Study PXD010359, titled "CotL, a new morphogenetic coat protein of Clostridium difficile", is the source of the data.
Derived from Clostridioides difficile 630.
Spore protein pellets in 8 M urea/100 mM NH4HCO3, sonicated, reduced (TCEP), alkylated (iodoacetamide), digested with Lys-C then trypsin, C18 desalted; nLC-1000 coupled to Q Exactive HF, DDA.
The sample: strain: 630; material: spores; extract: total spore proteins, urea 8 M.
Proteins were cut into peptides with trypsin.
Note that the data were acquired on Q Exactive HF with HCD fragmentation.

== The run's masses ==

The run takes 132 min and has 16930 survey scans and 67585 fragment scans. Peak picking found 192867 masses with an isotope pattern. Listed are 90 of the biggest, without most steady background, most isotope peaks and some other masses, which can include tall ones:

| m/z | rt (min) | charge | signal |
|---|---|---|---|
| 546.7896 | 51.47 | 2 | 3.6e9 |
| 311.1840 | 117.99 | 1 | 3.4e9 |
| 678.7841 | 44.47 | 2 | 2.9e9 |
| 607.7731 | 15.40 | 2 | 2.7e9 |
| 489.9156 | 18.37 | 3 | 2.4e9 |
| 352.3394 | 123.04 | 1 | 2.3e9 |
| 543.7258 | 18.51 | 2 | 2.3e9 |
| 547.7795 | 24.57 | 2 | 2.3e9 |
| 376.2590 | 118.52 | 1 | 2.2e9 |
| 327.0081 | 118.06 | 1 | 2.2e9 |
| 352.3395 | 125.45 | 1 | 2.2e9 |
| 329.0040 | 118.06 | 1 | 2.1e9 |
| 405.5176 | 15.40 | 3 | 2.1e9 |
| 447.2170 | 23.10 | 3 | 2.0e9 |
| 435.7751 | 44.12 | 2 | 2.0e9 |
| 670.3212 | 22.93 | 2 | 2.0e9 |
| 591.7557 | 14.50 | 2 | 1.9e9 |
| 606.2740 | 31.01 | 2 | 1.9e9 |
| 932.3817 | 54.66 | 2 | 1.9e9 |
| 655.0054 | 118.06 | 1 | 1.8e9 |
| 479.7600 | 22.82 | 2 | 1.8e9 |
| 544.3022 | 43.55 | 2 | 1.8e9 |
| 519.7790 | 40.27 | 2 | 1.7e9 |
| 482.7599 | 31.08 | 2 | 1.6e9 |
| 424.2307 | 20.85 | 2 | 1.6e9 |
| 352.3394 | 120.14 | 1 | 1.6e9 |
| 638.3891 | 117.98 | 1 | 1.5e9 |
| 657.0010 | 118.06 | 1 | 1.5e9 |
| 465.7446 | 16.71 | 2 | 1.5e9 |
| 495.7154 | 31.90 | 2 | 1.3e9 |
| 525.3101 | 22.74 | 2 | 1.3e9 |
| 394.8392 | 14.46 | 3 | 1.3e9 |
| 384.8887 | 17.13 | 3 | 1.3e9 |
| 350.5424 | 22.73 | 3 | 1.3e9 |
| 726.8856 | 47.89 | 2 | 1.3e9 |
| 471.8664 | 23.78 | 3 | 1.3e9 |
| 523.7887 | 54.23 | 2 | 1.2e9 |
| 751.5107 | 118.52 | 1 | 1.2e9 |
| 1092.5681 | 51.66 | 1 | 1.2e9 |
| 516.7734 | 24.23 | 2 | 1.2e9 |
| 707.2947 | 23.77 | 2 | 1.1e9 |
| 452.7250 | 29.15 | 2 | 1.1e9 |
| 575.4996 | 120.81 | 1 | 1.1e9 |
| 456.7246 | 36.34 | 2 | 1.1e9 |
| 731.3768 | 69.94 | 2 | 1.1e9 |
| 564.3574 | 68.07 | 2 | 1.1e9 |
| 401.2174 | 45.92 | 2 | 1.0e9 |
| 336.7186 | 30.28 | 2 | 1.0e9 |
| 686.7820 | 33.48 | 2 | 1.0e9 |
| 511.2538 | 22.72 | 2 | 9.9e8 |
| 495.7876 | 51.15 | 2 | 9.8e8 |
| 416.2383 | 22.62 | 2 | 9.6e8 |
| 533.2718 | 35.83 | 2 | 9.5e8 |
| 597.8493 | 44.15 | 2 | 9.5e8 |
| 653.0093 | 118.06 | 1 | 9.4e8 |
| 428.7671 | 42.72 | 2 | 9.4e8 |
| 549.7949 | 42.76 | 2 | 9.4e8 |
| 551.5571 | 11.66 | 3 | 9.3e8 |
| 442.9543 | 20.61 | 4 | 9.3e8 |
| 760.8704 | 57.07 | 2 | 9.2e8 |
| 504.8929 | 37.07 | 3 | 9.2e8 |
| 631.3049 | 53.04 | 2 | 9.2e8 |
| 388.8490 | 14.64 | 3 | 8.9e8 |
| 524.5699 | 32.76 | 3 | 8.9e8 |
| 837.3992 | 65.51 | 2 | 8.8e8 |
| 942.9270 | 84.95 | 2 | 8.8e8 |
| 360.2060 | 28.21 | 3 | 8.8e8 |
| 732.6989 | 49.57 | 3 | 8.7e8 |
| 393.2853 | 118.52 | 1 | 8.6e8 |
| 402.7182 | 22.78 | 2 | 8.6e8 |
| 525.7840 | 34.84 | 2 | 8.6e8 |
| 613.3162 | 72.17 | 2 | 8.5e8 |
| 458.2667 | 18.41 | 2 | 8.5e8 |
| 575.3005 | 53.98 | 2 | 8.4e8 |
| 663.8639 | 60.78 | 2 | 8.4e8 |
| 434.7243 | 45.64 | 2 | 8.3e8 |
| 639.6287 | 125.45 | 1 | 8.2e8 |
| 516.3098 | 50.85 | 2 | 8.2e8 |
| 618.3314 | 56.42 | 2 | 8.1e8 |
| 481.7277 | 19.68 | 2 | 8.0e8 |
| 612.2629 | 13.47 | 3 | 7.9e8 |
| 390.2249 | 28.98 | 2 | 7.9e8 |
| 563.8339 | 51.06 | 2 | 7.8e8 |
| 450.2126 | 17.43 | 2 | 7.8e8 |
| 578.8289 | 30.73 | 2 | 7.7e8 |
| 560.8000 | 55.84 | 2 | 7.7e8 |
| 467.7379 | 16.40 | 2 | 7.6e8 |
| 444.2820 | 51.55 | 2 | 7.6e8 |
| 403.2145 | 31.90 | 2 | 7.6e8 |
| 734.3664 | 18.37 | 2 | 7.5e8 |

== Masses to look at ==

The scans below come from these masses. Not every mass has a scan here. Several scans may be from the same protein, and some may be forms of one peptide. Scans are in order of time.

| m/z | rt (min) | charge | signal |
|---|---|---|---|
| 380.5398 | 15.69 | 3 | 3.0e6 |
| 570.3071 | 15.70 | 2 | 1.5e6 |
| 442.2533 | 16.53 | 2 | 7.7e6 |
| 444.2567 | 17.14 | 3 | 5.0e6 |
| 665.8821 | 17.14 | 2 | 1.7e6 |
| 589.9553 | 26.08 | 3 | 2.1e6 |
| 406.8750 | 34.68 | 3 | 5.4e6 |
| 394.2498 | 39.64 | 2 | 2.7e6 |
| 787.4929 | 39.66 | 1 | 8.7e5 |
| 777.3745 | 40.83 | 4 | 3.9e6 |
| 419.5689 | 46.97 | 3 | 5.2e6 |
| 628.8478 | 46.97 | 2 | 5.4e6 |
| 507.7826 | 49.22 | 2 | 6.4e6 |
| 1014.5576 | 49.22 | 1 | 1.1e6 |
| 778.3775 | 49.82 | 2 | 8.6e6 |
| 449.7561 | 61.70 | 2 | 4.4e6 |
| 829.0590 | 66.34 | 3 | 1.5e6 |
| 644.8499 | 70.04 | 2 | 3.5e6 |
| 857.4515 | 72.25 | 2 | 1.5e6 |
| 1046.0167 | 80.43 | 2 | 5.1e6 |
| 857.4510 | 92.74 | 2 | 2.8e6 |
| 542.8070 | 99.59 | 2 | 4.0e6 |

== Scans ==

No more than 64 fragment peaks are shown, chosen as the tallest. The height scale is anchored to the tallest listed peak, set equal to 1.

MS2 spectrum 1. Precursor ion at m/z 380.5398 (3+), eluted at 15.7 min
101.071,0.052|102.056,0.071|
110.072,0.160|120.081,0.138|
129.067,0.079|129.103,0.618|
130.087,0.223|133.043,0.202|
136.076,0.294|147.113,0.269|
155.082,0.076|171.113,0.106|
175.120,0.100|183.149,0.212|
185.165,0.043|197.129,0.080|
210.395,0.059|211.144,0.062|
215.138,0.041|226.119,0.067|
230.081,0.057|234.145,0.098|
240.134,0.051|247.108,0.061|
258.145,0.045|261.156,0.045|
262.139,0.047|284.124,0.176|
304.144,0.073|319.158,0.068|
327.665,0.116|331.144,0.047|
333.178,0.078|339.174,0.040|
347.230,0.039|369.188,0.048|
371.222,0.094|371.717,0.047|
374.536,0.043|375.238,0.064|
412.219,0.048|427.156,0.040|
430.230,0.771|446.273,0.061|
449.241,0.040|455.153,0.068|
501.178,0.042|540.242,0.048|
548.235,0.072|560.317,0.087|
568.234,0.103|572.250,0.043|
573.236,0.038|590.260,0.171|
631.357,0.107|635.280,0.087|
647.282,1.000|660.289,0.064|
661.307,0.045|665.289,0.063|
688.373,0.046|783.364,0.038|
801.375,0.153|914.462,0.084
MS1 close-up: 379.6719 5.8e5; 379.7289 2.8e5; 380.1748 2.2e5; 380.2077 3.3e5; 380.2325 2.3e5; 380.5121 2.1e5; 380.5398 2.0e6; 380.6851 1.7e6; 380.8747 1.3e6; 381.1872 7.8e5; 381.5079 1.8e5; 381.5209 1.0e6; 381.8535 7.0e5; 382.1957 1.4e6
Peak labels: 110.072 -> immonium H; 129.103 -> y1-H2O; 130.087 -> y1-NH3; 147.113 -> y1; 234.145 -> y2; 347.230 -> y3; 374.536 -> p-H2O(3+); 783.364 -> y7-H2O; 801.375 -> y7; 914.462 -> y8
Peptide call: KPLSDDHISK
Conf.: 0.90
Protein: RNA polymerase sigma-54 factor (rpoN, Q181U0)
Probable co-eluting peptide: IGC[Carbamidomethyl]PGEK, charge 2, m/z 380.69; its peaks: 171.113 -> b2; 331.144 -> b3; 333.178 -> y3; 430.230 -> y4; 590.260 -> y5; 647.282 -> y6

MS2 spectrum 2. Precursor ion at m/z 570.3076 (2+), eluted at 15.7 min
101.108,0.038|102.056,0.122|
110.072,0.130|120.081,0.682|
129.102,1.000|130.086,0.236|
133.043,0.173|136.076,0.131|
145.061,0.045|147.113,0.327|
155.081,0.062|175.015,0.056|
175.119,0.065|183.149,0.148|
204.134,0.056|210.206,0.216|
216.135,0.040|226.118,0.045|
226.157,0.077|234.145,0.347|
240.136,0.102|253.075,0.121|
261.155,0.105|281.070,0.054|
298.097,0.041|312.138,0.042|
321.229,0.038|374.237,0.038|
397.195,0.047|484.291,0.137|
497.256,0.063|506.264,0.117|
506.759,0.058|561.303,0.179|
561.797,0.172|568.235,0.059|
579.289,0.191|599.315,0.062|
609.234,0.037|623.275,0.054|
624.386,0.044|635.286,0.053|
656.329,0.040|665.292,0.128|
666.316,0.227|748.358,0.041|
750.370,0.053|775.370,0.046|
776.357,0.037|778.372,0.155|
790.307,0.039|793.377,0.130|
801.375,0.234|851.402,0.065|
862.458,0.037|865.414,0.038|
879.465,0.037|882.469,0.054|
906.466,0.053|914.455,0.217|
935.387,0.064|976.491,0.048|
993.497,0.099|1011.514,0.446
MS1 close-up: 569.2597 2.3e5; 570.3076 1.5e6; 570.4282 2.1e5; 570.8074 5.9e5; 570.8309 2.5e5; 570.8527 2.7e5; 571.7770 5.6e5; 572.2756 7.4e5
The same neutral mass as scan 1, at another charge and at about the same time. The peaks in common include that scan's y1, y2, y7 and y8.
Peak labels: 101.108 -> a1; 110.072 -> immonium H; 129.102 -> y1-H2O; 130.086 -> y1-NH3; 147.113 -> y1; 216.135 -> y2-H2O; 226.157 -> b2; 234.145 -> y2; 321.229 -> b3-H2O; 397.195 -> b7(2+); 484.291 -> y4; 497.256 -> b9(2+); 506.264 -> y9(2+); 561.303 -> p-H2O(2+); 561.797 -> p-NH3(2+); 599.315 -> y5; 656.329 -> b6; 665.292 -> int. PLSDDH; 775.370 -> b7-H2O; 776.357 -> b7-NH3; 793.377 -> b7; 801.375 -> y7; 906.466 -> b8; 914.455 -> y8; 976.491 -> b9-NH3; 993.497 -> b9; 1011.514 -> y9
Peptide call: KPLSDDHISK
Conf.: 0.99
Protein: RNA polymerase sigma-54 factor (rpoN, Q181U0)

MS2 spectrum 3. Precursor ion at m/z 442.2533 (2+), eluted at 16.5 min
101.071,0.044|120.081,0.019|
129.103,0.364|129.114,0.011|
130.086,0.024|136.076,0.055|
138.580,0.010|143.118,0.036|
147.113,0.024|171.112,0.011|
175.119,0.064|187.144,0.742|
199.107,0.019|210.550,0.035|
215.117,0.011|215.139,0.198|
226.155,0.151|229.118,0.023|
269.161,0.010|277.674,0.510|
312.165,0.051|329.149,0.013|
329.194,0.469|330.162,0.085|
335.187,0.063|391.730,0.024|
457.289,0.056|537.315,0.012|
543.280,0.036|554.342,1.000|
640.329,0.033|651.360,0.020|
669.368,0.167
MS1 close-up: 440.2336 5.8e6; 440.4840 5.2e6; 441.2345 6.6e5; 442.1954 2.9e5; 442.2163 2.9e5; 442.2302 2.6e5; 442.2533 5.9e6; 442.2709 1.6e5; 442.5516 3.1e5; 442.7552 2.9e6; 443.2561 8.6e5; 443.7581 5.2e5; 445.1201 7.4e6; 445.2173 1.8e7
Peak labels: 129.114 -> immonium R; 175.119 -> y1; 187.144 -> a2; 215.139 -> b2; 226.155 -> int. PK; 229.118 -> int. LD; 269.161 -> y5-NH3(2+); 277.674 -> y5(2+); 312.165 -> y3-NH3; 329.194 -> y3; 335.187 -> y6(2+); 391.730 -> y7(2+); 457.289 -> y4; 537.315 -> y5-NH3; 554.342 -> y5; 651.360 -> y6-H2O; 669.368 -> y6
Peptide call: TLDPKPGR
Conf.: 0.99
Protein: RNA polymerase sigma-54 factor (rpoN, Q181U0)

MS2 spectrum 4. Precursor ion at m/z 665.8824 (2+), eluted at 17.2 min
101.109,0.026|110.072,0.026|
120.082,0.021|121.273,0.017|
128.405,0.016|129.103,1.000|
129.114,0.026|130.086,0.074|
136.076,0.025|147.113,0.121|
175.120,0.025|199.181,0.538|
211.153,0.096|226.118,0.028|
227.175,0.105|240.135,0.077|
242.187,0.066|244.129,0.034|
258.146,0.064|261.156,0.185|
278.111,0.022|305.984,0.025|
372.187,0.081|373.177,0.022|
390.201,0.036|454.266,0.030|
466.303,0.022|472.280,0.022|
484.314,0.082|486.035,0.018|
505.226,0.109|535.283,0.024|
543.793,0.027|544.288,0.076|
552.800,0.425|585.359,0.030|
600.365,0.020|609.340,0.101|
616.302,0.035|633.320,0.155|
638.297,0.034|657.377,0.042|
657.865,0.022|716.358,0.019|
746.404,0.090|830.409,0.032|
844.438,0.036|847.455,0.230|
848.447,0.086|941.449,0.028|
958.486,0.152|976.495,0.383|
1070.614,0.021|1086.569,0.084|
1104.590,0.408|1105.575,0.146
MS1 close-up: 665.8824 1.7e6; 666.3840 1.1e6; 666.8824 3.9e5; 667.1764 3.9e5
Peak labels: 101.109 -> immonium K; 129.103 -> y1-H2O; 130.086 -> y1-NH3; 147.113 -> y1; 199.181 -> a2; 227.175 -> b2; 240.135 -> int. KE-H2O; 242.187 -> int. IK; 244.129 -> y2-NH3; 258.146 -> int. KE; 261.156 -> y2; 372.187 -> y3-H2O; 373.177 -> y3-NH3; 390.201 -> y3; 466.303 -> b4-H2O; 472.280 -> int. IKET; 484.314 -> b4; 505.226 -> y4; 543.793 -> y9-H2O(2+); 544.288 -> y9-NH3(2+); 552.800 -> y9(2+); 585.359 -> b5; 609.340 -> y10(2+); 616.302 -> y5-NH3; 633.320 -> y5; 657.377 -> p-NH3(2+); 746.404 -> y6; 847.455 -> y7; 958.486 -> y8-H2O; 976.495 -> y8; 1070.614 -> b9; 1086.569 -> y9-H2O; 1104.590 -> y9
Peptide call: IIKETIKDENK
Conf.: 0.99
Protein: RNA polymerase sigma-54 factor (rpoN, Q181U0)

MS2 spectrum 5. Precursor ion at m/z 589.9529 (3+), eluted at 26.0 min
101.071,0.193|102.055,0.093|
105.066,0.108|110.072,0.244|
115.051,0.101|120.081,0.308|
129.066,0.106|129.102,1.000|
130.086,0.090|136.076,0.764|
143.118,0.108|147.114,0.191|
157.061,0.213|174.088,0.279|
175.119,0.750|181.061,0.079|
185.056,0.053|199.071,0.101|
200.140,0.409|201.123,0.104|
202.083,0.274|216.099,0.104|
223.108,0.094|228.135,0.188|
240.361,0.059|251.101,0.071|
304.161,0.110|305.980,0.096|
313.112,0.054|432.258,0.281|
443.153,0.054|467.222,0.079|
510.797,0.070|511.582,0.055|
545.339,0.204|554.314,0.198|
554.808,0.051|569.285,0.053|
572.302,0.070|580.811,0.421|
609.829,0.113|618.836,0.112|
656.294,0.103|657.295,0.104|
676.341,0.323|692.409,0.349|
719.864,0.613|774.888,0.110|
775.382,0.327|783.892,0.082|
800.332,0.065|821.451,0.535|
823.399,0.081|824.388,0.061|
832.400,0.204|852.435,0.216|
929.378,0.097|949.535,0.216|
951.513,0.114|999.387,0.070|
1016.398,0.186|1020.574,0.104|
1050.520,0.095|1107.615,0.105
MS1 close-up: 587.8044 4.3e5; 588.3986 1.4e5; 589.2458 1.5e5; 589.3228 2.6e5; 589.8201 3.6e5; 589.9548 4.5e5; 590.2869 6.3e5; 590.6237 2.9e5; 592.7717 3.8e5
Peak labels: 101.071 -> immonium Q; 102.055 -> immonium E; 120.081 -> immonium F; 174.088 -> a2; 175.119 -> y1; 185.056 -> b2-NH3; 200.140 -> int. AK; 202.083 -> b2; 216.099 -> int. SQ; 304.161 -> y2; 313.112 -> b3-NH3; 432.258 -> y3; 510.797 -> y8(2+); 545.339 -> y4; 554.314 -> y9(2+); 609.829 -> y10-H2O(2+); 618.836 -> y10(2+); 676.341 -> y11(2+); 692.409 -> y5; 719.864 -> y12(2+); 774.888 -> y13-H2O(2+); 775.382 -> y13-NH3(2+); 783.892 -> y13(2+); 821.451 -> y6; 1020.574 -> y8; 1107.615 -> y9
Peptide call: NSQSDESAKEFIKER
Conf.: 0.99
Protein: RNA polymerase sigma-54 factor (rpoN, Q181U0)

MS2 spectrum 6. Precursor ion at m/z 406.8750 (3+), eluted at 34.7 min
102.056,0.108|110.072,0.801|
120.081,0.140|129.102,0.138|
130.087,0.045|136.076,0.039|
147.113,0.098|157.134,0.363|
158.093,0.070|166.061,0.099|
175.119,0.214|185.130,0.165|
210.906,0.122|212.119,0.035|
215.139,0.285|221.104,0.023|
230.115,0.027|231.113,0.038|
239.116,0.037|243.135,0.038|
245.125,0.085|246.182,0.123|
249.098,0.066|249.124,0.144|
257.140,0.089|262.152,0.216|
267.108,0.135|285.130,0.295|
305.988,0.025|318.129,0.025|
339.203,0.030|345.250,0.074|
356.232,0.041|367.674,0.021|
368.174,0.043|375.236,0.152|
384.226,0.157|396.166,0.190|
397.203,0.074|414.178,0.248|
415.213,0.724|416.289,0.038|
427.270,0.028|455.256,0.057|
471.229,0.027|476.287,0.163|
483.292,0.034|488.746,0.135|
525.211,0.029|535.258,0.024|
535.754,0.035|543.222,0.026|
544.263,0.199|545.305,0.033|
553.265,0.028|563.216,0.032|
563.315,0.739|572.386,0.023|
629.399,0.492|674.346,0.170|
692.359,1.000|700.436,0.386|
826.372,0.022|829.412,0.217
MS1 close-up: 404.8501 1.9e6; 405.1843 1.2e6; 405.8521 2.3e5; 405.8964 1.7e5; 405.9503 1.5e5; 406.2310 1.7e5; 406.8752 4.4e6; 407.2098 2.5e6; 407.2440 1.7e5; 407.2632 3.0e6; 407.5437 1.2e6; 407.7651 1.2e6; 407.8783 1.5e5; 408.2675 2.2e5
Peak labels: 102.056 -> immonium E; 110.072 -> immonium H; 120.081 -> immonium F; 158.093 -> y1-NH3; 175.119 -> y1; 215.139 -> a2; 239.116 -> int. HE-CO; 243.135 -> b2; 245.125 -> y2-NH3; 249.098 -> int. HE-H2O; 262.152 -> y2; 267.108 -> int. HE; 318.129 -> int. EST; 375.236 -> y3; 396.166 -> int. EFH-H2O; 414.178 -> int. EFH; 415.213 -> y7(2+); 476.287 -> y4; 488.746 -> y8(2+); 543.222 -> int. EFHE; 544.263 -> y9-H2O(2+); 545.305 -> y5-H2O; 553.265 -> y9(2+); 563.315 -> y5; 674.346 -> y6-H2O; 692.359 -> y6; 826.372 -> b7-H2O; 829.412 -> y7
Peptide call: LEFHESTISR
Conf.: 0.99
Protein: RNA polymerase sigma-54 factor (rpoN, Q181U0)
Probable co-eluting peptide: LAGGVAVVK, charge 2, m/z 407.26; its peaks: 147.113 -> y1; 185.130 -> b2; 246.182 -> y2; 345.250 -> y3; 416.289 -> y4; 629.399 -> y7; 700.436 -> y8

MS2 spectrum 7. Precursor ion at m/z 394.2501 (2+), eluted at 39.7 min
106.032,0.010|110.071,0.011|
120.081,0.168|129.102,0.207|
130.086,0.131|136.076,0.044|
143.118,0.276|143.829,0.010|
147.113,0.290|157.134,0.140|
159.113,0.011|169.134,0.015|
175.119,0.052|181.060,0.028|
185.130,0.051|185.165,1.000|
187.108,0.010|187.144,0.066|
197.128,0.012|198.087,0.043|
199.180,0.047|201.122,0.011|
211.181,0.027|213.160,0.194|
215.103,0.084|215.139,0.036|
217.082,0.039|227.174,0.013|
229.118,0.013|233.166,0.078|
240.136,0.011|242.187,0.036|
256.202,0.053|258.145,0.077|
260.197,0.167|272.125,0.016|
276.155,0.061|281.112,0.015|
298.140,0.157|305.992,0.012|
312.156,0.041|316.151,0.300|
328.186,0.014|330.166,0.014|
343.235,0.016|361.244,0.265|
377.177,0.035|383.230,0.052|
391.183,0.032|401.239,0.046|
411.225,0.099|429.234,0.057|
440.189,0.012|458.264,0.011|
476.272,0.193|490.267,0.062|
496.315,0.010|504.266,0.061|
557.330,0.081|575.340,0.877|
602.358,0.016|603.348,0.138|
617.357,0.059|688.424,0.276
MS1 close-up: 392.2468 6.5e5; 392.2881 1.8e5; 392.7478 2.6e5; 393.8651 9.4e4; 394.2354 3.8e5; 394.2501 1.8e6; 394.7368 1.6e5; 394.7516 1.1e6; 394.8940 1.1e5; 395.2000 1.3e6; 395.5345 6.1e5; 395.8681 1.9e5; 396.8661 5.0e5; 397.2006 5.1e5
Peak labels: 129.102 -> y1-H2O; 130.086 -> y1-NH3; 147.113 -> y1; 185.165 -> a2; 187.108 -> int. VD-CO; 187.144 -> int. TL-CO; 197.128 -> int. TL-H2O; 213.160 -> b2; 215.103 -> int. VD; 215.139 -> int. TL; 217.082 -> int. DT; 242.187 -> y2-H2O; 260.197 -> y2; 298.140 -> int. VDT-H2O; 312.156 -> int. DTL-H2O; 316.151 -> int. VDT; 328.186 -> int. IVD; 330.166 -> int. DTL; 343.235 -> y3-H2O; 361.244 -> y3; 429.234 -> int. IVDT; 458.264 -> y4-H2O; 476.272 -> y4; 557.330 -> y5-H2O; 575.340 -> y5; 688.424 -> y6
Peptide call: VIVDTLK
Conf.: 0.98
Protein: RNA polymerase sigma-54 factor (rpoN, Q181U0)

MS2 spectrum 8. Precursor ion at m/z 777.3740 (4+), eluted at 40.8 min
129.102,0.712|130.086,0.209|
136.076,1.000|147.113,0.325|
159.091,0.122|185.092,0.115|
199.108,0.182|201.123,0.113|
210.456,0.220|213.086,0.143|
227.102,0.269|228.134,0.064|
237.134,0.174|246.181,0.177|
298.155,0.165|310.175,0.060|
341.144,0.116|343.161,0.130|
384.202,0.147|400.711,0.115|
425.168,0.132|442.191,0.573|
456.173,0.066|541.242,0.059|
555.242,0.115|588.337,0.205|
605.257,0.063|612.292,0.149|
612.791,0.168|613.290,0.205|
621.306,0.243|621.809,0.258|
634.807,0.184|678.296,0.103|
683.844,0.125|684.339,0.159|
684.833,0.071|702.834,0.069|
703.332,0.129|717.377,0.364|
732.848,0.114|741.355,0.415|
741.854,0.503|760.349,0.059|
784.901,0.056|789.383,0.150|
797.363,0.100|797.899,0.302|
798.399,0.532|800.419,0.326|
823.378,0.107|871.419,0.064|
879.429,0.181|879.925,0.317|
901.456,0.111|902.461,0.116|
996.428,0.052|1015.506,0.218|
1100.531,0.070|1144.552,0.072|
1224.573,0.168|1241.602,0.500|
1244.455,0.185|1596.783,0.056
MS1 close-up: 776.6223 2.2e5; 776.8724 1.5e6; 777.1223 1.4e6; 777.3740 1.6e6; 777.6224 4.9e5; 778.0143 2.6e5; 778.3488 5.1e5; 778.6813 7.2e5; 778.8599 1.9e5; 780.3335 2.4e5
Peak labels: no ion series assigned
Peptide call: unassigned

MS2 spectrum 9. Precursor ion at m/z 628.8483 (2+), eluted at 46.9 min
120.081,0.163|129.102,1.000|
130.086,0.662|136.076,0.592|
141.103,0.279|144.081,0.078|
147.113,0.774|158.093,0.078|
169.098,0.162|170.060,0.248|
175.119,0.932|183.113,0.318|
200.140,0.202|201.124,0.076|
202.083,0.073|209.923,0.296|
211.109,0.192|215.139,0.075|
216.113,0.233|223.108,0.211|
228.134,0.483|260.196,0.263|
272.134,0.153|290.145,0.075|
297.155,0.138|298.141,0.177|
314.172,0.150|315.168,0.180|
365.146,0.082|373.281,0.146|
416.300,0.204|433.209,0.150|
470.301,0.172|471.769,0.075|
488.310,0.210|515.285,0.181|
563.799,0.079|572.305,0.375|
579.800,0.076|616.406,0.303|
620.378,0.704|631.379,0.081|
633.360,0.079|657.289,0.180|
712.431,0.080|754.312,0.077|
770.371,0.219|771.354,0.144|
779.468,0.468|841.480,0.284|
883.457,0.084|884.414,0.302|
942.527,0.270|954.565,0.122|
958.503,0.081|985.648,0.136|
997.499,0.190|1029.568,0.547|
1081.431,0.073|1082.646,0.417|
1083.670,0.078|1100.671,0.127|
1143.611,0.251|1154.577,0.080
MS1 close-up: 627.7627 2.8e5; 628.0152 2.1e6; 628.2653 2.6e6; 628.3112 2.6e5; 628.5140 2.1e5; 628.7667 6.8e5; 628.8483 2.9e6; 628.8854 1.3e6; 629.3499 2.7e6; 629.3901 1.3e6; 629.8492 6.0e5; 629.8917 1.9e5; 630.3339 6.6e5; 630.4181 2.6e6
Peak labels: 129.102 -> y1-H2O; 130.086 -> y1-NH3; 136.076 -> immonium Y; 147.113 -> y1; 200.140 -> a2; 202.083 -> int. NS; 211.109 -> b2-NH3; 228.134 -> b2; 260.196 -> y2; 297.155 -> b3-H2O; 298.141 -> b3-NH3; 315.168 -> b3; 365.146 -> int. NSY; 373.281 -> y3; 470.301 -> y4-H2O; 471.769 -> y7(2+); 488.310 -> y4; 515.285 -> y8(2+); 563.799 -> y9-NH3(2+); 572.305 -> y9(2+); 616.406 -> y5; 779.468 -> y6; 884.414 -> b7; 942.527 -> y7; 997.499 -> b8; 1029.568 -> y8; 1143.611 -> y9
Peptide call: INSYYKDILK
Conf.: 0.99
Protein: RNA polymerase sigma-54 factor (rpoN, Q181U0)

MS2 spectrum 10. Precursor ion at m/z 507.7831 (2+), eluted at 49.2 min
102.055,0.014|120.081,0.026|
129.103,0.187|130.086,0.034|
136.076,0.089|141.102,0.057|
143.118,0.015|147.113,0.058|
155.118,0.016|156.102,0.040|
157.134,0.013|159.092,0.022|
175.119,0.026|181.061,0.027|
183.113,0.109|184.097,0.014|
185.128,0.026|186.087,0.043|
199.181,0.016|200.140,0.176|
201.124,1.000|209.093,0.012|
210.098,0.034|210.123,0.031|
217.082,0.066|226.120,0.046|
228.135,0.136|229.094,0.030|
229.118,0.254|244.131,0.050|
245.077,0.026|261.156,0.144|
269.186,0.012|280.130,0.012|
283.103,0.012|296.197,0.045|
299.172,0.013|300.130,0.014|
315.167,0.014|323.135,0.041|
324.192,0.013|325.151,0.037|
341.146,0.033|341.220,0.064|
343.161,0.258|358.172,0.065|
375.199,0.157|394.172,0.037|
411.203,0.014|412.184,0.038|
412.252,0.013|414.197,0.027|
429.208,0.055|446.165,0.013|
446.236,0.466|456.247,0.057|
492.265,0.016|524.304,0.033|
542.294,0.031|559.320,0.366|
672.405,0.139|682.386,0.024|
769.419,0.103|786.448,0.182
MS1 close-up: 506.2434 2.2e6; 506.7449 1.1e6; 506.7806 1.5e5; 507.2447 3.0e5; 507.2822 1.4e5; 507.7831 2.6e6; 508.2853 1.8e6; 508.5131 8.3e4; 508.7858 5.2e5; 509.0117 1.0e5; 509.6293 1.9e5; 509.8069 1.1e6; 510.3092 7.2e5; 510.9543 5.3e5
Peak labels: 129.103 -> y1-H2O; 130.086 -> y1-NH3; 147.113 -> y1; 157.134 -> int. IA-CO; 185.128 -> int. IA; 186.087 -> int. AN; 200.140 -> int. LN-CO; 201.124 -> a2; 228.135 -> int. LN; 229.094 -> int. NN; 229.118 -> b2; 244.131 -> y2-NH3; 261.156 -> y2; 299.172 -> int. IAN; 300.130 -> int. ANN; 315.167 -> a3; 325.151 -> b3-H2O; 341.220 -> int. LNL; 343.161 -> b3; 358.172 -> y3-NH3; 375.199 -> y3; 429.208 -> y4-NH3; 446.236 -> y4; 456.247 -> b4; 542.294 -> y5-NH3; 559.320 -> y5; 672.405 -> y6; 769.419 -> y7-NH3; 786.448 -> y7
Peptide call: DLNLIANNK
Conf.: 0.99
Protein: RNA polymerase sigma-54 factor (rpoN, Q181U0)

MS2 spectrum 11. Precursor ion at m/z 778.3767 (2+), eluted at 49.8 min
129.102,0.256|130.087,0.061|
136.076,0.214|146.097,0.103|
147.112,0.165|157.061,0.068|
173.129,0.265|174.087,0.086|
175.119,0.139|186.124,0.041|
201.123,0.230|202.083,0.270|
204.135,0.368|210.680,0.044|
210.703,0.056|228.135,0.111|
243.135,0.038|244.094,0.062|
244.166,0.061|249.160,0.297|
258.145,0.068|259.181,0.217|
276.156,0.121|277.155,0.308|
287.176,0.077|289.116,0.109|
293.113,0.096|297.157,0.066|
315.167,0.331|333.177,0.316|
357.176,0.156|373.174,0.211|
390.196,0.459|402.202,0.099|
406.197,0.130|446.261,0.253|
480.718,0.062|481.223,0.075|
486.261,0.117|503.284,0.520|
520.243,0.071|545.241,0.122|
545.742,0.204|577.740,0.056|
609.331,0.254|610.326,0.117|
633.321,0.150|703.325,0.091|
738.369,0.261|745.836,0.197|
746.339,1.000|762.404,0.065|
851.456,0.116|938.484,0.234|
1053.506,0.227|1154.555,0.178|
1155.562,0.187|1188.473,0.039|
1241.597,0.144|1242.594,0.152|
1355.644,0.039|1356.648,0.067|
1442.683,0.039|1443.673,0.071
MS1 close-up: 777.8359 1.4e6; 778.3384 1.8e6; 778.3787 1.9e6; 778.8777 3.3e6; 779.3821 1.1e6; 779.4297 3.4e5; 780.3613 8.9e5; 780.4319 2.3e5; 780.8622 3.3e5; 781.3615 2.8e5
Peak labels: 129.102 -> y1-H2O; 130.087 -> y1-NH3; 136.076 -> immonium Y; 147.112 -> y1; 173.129 -> a2; 186.124 -> y2-H2O; 201.123 -> b2; 204.135 -> y2; 287.176 -> a3; 289.116 -> int. SNS; 297.157 -> b3-H2O; 315.167 -> b3; 333.177 -> y3; 402.202 -> b4; 406.197 -> int. IEY; 446.261 -> y4; 609.331 -> y5; 738.369 -> y6; 851.456 -> y7; 938.484 -> y8; 1053.506 -> y9; 1154.555 -> y10; 1155.562 -> y10 13C; 1241.597 -> y11; 1242.594 -> y11 13C; 1355.644 -> y12; 1442.683 -> y13
Peptide call: ISNSTDSIEYIEGK
Conf.: 0.99
Protein: Magnesium transporter (CD630_14250, Q18BU8)

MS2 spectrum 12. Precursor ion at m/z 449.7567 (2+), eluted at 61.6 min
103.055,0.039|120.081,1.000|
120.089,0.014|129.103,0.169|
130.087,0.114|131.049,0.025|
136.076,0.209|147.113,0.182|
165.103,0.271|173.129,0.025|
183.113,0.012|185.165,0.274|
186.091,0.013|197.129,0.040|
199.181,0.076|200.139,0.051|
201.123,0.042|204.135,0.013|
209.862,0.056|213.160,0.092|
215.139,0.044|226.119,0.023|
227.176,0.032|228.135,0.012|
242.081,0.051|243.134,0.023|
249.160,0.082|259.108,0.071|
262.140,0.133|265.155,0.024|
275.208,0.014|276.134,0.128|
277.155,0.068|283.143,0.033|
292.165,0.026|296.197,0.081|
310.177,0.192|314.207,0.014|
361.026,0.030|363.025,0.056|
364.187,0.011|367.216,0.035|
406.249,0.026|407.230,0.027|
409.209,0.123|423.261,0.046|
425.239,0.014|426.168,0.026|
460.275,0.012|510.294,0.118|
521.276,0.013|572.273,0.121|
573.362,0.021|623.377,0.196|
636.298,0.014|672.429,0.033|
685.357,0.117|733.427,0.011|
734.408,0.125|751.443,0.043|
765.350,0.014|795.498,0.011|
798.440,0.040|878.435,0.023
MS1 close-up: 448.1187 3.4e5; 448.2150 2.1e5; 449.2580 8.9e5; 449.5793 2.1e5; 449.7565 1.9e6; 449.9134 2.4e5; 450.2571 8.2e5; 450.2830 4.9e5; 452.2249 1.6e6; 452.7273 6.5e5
Peak labels: 120.081 -> immonium F; 129.103 -> y1-H2O; 130.087 -> y1-NH3; 136.076 -> immonium Y; 147.113 -> y1; 173.129 -> int. IS-CO; 183.113 -> int. IS-H2O; 201.123 -> int. IS; 249.160 -> int. LY-CO; 259.108 -> b2-NH3; 276.134 -> b2; 277.155 -> int. LY; 292.165 -> y2-H2O; 296.197 -> int. ISL-H2O; 310.177 -> y2; 314.207 -> int. ISL; 364.187 -> int. SLY; 367.216 -> y6-H2O(2+); 423.261 -> y3; 510.294 -> y4; 623.377 -> y5; 733.427 -> y6-H2O; 734.408 -> y6-NH3; 751.443 -> y6
Peptide call: FQISLYK
Conf.: 0.98
Protein: RNA polymerase sigma-54 factor (rpoN, Q181U0)

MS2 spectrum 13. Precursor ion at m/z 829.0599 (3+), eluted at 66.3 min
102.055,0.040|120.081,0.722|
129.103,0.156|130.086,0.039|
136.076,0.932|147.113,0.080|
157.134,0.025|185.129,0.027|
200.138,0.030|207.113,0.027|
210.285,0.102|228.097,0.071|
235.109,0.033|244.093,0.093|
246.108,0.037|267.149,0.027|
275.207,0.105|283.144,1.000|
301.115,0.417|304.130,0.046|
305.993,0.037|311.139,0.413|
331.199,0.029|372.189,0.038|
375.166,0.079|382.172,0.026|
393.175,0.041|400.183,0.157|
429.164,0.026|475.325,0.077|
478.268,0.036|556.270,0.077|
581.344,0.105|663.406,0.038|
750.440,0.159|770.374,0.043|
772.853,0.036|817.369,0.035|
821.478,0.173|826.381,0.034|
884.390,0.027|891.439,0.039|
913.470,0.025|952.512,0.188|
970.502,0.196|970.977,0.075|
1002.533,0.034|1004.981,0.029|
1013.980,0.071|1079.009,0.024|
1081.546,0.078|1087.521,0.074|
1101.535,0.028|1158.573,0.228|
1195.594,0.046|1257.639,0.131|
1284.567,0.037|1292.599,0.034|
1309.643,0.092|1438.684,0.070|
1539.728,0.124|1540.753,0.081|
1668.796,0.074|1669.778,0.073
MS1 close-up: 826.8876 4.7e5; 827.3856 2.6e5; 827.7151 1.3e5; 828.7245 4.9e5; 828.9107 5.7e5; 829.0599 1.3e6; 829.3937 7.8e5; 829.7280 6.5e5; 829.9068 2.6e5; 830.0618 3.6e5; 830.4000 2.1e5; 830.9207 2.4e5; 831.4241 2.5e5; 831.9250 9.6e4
Peak labels: 102.055 -> immonium E; 120.081 -> immonium F; 129.103 -> y1-H2O; 130.086 -> y1-NH3; 136.076 -> immonium Y; 147.113 -> y1; 157.134 -> int. AI-CO; 185.129 -> int. AI; 207.113 -> int. FS-CO; 228.097 -> int. SSA-H2O; 235.109 -> int. FS; 244.093 -> int. EN; 246.108 -> int. SSA; 275.207 -> y2; 283.144 -> a2; 311.139 -> b2; 393.175 -> int. FSSA; 475.325 -> y4; 663.406 -> y6; 750.440 -> y7; 770.374 -> y14(2+); 821.478 -> y8; 826.381 -> y15-NH3(2+); 891.439 -> y16(2+); 952.512 -> y9; 1004.981 -> y19-H2O(2+); 1013.980 -> y19(2+); 1079.009 -> y20-NH3(2+); 1081.546 -> y10; 1087.521 -> y20(2+); 1195.594 -> y11; 1292.599 -> y12-NH3; 1309.643 -> y12; 1438.684 -> y13; 1539.728 -> y14; 1668.796 -> y15
Peptide call: YFFSSAIETENNEMASSTSIKK via the M+1 peak
Conf.: 0.99
Protein: RNA polymerase sigma-54 factor (rpoN, Q181U0)

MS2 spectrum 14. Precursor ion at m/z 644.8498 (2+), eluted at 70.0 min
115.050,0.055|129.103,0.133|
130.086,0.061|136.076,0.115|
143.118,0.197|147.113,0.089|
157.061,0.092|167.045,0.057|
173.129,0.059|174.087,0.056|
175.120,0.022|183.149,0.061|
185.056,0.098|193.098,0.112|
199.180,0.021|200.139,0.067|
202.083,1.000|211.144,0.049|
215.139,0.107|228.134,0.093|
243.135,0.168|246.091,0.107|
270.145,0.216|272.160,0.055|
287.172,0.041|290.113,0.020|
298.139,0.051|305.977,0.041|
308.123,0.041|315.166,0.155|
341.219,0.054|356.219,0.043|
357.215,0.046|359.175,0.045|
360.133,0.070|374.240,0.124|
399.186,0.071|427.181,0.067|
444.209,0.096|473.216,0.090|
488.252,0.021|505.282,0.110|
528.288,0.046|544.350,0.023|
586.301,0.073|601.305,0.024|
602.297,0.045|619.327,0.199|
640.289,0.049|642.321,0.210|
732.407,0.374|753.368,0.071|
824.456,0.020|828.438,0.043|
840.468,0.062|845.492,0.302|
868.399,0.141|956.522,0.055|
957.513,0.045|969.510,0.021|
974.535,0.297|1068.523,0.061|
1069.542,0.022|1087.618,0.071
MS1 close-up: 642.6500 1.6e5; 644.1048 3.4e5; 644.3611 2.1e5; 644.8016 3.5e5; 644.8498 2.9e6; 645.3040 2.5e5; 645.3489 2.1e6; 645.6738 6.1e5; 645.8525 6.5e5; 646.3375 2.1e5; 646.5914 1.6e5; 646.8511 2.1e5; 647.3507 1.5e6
Peak labels: 129.103 -> y1-H2O; 130.086 -> y1-NH3; 147.113 -> y1; 174.087 -> a2; 185.056 -> b2-NH3; 200.139 -> int. NI-CO; 202.083 -> b2; 215.139 -> int. IE-CO; 228.134 -> int. NI; 243.135 -> int. IE; 246.091 -> int. NM; 287.172 -> a3; 298.139 -> b3-NH3; 315.166 -> b3; 341.219 -> int. IIN; 356.219 -> int. IEI; 357.215 -> y3-NH3; 359.175 -> int. INM; 360.133 -> int. NMN; 374.240 -> y3; 427.181 -> b4-NH3; 444.209 -> b4; 473.216 -> int. INMN; 488.252 -> y4-NH3; 505.282 -> y4; 602.297 -> y5-NH3; 619.327 -> y5; 732.407 -> y6; 845.492 -> y7; 956.522 -> y8-H2O; 957.513 -> y8-NH3; 974.535 -> y8; 1087.618 -> y9
Peptide call: SNIEIINMNIK
Conf.: 0.99
Protein: Magnesium transporter (CD630_14250, Q18BU8)
Probable co-eluting peptide: ERIENPLPLLQTTVEPSKPQQR, charge 4, m/z 644.11; its peaks: 175.120 -> y1; 528.288 -> y4; 642.321 -> b5; 840.468 -> y7; 969.510 -> y8

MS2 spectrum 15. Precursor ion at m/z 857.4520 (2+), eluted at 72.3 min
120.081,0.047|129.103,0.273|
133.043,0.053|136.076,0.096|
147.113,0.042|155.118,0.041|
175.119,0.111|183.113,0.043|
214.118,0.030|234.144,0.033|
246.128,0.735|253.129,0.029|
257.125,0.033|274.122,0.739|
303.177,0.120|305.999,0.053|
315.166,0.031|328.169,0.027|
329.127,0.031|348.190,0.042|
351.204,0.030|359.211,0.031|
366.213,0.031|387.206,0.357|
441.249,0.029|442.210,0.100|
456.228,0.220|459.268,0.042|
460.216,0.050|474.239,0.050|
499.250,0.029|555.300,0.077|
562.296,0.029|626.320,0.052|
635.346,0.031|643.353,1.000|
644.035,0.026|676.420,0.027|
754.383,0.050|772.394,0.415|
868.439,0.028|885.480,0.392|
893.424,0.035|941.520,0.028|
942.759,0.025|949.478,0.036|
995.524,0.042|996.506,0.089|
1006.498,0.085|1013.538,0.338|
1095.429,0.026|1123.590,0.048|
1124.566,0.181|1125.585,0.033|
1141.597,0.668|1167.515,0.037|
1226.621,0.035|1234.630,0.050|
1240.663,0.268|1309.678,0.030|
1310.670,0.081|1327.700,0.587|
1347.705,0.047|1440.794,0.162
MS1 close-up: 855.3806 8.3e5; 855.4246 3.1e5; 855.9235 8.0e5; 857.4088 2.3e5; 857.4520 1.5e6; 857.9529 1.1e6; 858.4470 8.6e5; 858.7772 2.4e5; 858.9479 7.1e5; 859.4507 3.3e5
Peak labels: 133.043 -> a1; 175.119 -> y1; 214.118 -> int. GVG; 246.128 -> a2; 257.125 -> int. QQ; 274.122 -> b2; 303.177 -> y3; 315.166 -> int. SVQ; 359.211 -> a3; 387.206 -> b3; 456.228 -> b4-H2O; 459.268 -> y5; 474.239 -> b4; 499.250 -> int. QQLE; 555.300 -> b5-H2O; 562.296 -> y11-H2O(2+); 626.320 -> y7-NH3; 643.353 -> y7; 754.383 -> y8-H2O; 772.394 -> y8; 885.480 -> y9; 995.524 -> y10-H2O; 996.506 -> y10-NH3; 1013.538 -> y10; 1123.590 -> y11-H2O; 1124.566 -> y11-NH3; 1141.597 -> y11; 1240.663 -> y12; 1309.678 -> y13-H2O; 1310.670 -> y13-NH3; 1327.700 -> y13; 1440.794 -> y14
Peptide call: C[Carbamidomethyl]LISVQQLEPSGVGAR
Conf.: 0.99
Protein: RNA polymerase sigma-54 factor (rpoN, Q181U0)

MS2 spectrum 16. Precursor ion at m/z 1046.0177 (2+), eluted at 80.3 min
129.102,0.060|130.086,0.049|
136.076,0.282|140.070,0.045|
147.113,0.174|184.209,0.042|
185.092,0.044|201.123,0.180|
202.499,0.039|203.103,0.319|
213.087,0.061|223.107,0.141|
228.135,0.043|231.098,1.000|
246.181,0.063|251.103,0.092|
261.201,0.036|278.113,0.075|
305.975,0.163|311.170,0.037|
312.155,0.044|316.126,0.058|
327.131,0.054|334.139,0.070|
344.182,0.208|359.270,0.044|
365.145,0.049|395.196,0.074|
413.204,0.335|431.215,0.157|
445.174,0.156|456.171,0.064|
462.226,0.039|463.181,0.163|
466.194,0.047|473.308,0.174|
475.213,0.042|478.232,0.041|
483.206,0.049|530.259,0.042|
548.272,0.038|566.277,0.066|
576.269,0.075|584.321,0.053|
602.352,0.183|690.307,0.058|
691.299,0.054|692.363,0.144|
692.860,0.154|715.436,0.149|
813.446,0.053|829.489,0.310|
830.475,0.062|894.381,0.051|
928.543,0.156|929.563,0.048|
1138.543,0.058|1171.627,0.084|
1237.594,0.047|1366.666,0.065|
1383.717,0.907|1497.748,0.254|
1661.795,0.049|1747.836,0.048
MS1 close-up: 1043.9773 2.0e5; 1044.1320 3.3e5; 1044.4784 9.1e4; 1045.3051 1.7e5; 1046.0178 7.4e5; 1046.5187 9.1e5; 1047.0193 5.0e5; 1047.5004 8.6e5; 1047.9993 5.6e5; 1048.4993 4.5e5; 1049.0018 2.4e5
Peak labels: 129.102 -> y1-H2O; 130.086 -> y1-NH3; 136.076 -> immonium Y; 147.113 -> y1; 201.123 -> int. IS; 203.103 -> a2; 213.087 -> b2-H2O; 223.107 -> int. SY-CO; 228.135 -> int. NL; 231.098 -> b2; 246.181 -> y2; 251.103 -> int. SY; 278.113 -> int. YN; 327.131 -> int. NPD; 344.182 -> b3; 359.270 -> y3; 365.145 -> int. SYN; 413.204 -> b4-H2O; 431.215 -> b4; 456.171 -> int. PDNE; 473.308 -> y4; 478.232 -> int. ISYN; 576.269 -> b5-H2O; 602.352 -> y5; 690.307 -> b6-H2O; 691.299 -> b6-NH3; 692.363 -> y12(2+); 692.860 -> y12(2+) 13C; 715.436 -> y6; 829.489 -> y7; 928.543 -> y8; 1171.627 -> y10; 1366.666 -> y12-NH3; 1383.717 -> y12; 1497.748 -> y13; 1747.836 -> y15
Peptide call: TEISYNPDNEVNLENLVK
Conf.: 0.99
Protein: RNA polymerase sigma-54 factor (rpoN, Q181U0)

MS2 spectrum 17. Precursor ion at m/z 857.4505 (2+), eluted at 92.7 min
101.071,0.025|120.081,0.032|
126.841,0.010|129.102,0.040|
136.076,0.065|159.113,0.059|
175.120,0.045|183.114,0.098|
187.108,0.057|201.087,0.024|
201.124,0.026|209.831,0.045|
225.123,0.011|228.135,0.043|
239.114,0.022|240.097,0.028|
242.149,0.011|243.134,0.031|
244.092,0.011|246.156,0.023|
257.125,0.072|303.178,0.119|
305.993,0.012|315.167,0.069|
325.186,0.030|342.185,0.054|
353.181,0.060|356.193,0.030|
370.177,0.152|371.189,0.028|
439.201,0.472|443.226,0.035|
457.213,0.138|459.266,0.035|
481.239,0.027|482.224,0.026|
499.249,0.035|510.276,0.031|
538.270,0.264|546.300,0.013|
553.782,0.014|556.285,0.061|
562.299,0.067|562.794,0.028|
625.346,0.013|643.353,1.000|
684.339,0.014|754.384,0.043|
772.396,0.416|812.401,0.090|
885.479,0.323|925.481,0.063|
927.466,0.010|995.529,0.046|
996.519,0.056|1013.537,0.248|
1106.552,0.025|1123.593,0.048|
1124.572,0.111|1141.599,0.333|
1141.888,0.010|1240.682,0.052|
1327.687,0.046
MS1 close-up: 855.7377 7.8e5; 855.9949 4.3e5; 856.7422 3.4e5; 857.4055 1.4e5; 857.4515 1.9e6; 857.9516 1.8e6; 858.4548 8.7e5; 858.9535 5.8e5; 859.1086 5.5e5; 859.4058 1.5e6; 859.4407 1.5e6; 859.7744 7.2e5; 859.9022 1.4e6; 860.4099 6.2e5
Same precursor as scan 15, but 20 min later. The peaks in common include scan 15's y3, y5, y7, y8, y9, y10, y11 and y13.
Peak labels: 101.071 -> immonium Q; 159.113 -> int. SV-CO; 175.120 -> y1; 183.114 -> int. IS-H2O; 187.108 -> int. SV; 201.124 -> int. IS; 225.123 -> int. LE-H2O; 228.135 -> int. VQ; 242.149 -> int. QL; 243.134 -> int. LE; 246.156 -> y2; 257.125 -> int. QQ; 303.178 -> y3; 315.167 -> int. SVQ; 356.193 -> int. VQQ; 443.226 -> int. SVQQ; 459.266 -> y5; 499.249 -> int. QQLE; 546.300 -> y6; 562.299 -> y11-H2O(2+); 562.794 -> y11-NH3(2+); 625.346 -> y7-H2O; 643.353 -> y7; 684.339 -> b6-NH3; 754.384 -> y8-H2O; 772.396 -> y8; 812.401 -> b7-NH3; 885.479 -> y9; 925.481 -> b8-NH3; 995.529 -> y10-H2O; 996.519 -> y10-NH3; 1013.537 -> y10; 1123.593 -> y11-H2O; 1124.572 -> y11-NH3; 1141.599 -> y11; 1327.687 -> y13
Peptide call: C[Carbamidomethyl]LISVQQLEPSGVGAR
Conf.: 0.99
Protein: RNA polymerase sigma-54 factor (rpoN, Q181U0)

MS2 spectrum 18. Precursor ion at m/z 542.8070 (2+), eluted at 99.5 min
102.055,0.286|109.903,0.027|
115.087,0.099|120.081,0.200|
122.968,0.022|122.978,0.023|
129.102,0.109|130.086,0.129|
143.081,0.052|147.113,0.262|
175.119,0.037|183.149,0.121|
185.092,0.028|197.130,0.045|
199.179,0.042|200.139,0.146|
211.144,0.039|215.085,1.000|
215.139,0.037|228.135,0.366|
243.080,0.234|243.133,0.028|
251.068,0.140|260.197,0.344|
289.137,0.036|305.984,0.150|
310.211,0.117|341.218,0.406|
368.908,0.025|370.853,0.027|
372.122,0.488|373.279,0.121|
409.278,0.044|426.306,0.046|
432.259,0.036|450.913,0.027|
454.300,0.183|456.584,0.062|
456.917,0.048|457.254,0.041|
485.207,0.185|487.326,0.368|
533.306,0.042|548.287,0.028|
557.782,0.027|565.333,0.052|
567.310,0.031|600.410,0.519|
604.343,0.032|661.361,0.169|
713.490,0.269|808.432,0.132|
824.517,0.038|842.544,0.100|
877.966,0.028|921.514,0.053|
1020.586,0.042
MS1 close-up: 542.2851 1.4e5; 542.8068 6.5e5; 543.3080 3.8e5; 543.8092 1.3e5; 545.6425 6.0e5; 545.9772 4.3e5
Peak labels: 102.055 -> immonium E; 129.102 -> y1-H2O; 130.086 -> y1-NH3; 147.113 -> y1; 200.139 -> int. IN-CO; 215.085 -> a2; 215.139 -> int. EL-CO; 228.135 -> int. IN; 243.080 -> b2; 243.133 -> int. EL; 260.197 -> y2; 341.218 -> int. LIN; 372.122 -> b3; 373.279 -> y3; 454.300 -> int. LINI; 485.207 -> b4; 487.326 -> y4; 600.410 -> y5; 713.490 -> y6; 824.517 -> y7-H2O; 842.544 -> y7
Peptide call: C[Pyro-carbamidomethyl]VELINIIK
Conf.: 0.75
Protein: RNA polymerase sigma-54 factor (rpoN, Q181U0), if the peptide is right

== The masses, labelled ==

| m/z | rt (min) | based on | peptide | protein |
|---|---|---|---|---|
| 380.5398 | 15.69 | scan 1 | KPLSDDHISK | rpoN |
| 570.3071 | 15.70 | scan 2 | KPLSDDHISK | rpoN |
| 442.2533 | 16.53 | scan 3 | TLDPKPGR | rpoN |
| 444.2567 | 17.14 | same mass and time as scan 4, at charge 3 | IIKETIKDENK | rpoN |
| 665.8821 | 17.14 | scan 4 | IIKETIKDENK | rpoN |
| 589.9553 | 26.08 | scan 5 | NSQSDESAKEFIKER | rpoN |
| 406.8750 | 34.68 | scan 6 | LEFHESTISR | rpoN |
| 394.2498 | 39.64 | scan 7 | VIVDTLK | rpoN |
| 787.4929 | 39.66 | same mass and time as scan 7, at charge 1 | VIVDTLK | rpoN |
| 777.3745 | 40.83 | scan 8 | not assigned | - |
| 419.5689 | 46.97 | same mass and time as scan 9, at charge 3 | INSYYKDILK | rpoN |
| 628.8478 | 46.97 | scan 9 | INSYYKDILK | rpoN |
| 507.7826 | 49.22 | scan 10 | DLNLIANNK | rpoN |
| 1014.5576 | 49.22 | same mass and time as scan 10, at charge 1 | DLNLIANNK | rpoN |
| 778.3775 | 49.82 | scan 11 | ISNSTDSIEYIEGK | Magnesium transporter (Q18BU8) |
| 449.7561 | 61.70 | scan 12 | FQISLYK | rpoN |
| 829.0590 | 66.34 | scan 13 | YFFSSAIETENNEMASSTSIKK via the M+1 peak | rpoN |
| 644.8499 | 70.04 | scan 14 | SNIEIINMNIK | Magnesium transporter (Q18BU8) |
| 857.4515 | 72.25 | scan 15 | C[Carbamidomethyl]LISVQQLEPSGVGAR | rpoN |
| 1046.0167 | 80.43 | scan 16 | TEISYNPDNEVNLENLVK | rpoN |
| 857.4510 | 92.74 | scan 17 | C[Carbamidomethyl]LISVQQLEPSGVGAR | rpoN |
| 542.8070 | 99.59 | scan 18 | C[Pyro-carbamidomethyl]VELINIIK (uncertain) | rpoN, if the peptide is right |

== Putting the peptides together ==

- Scans 1, 2, 3, 4, 5, 6, 7, 9, 10, 12, 13, 15, 16 and 17: 12 peptides of RNA polymerase sigma-54 factor (rpoN, Q181U0). These scans cover residues 75-92, 103-109, 137-143, 152-167, 194-202, 226-233, 270-294, 346-355, 373-405 and 407-416 of its 448 residues. Scan 18 may belong here too.
- Scans 11 and 14: 2 peptides of Magnesium transporter (CD630_14250, Q18BU8). These scans cover residues 158-171 and 175-185 of its 224 residues.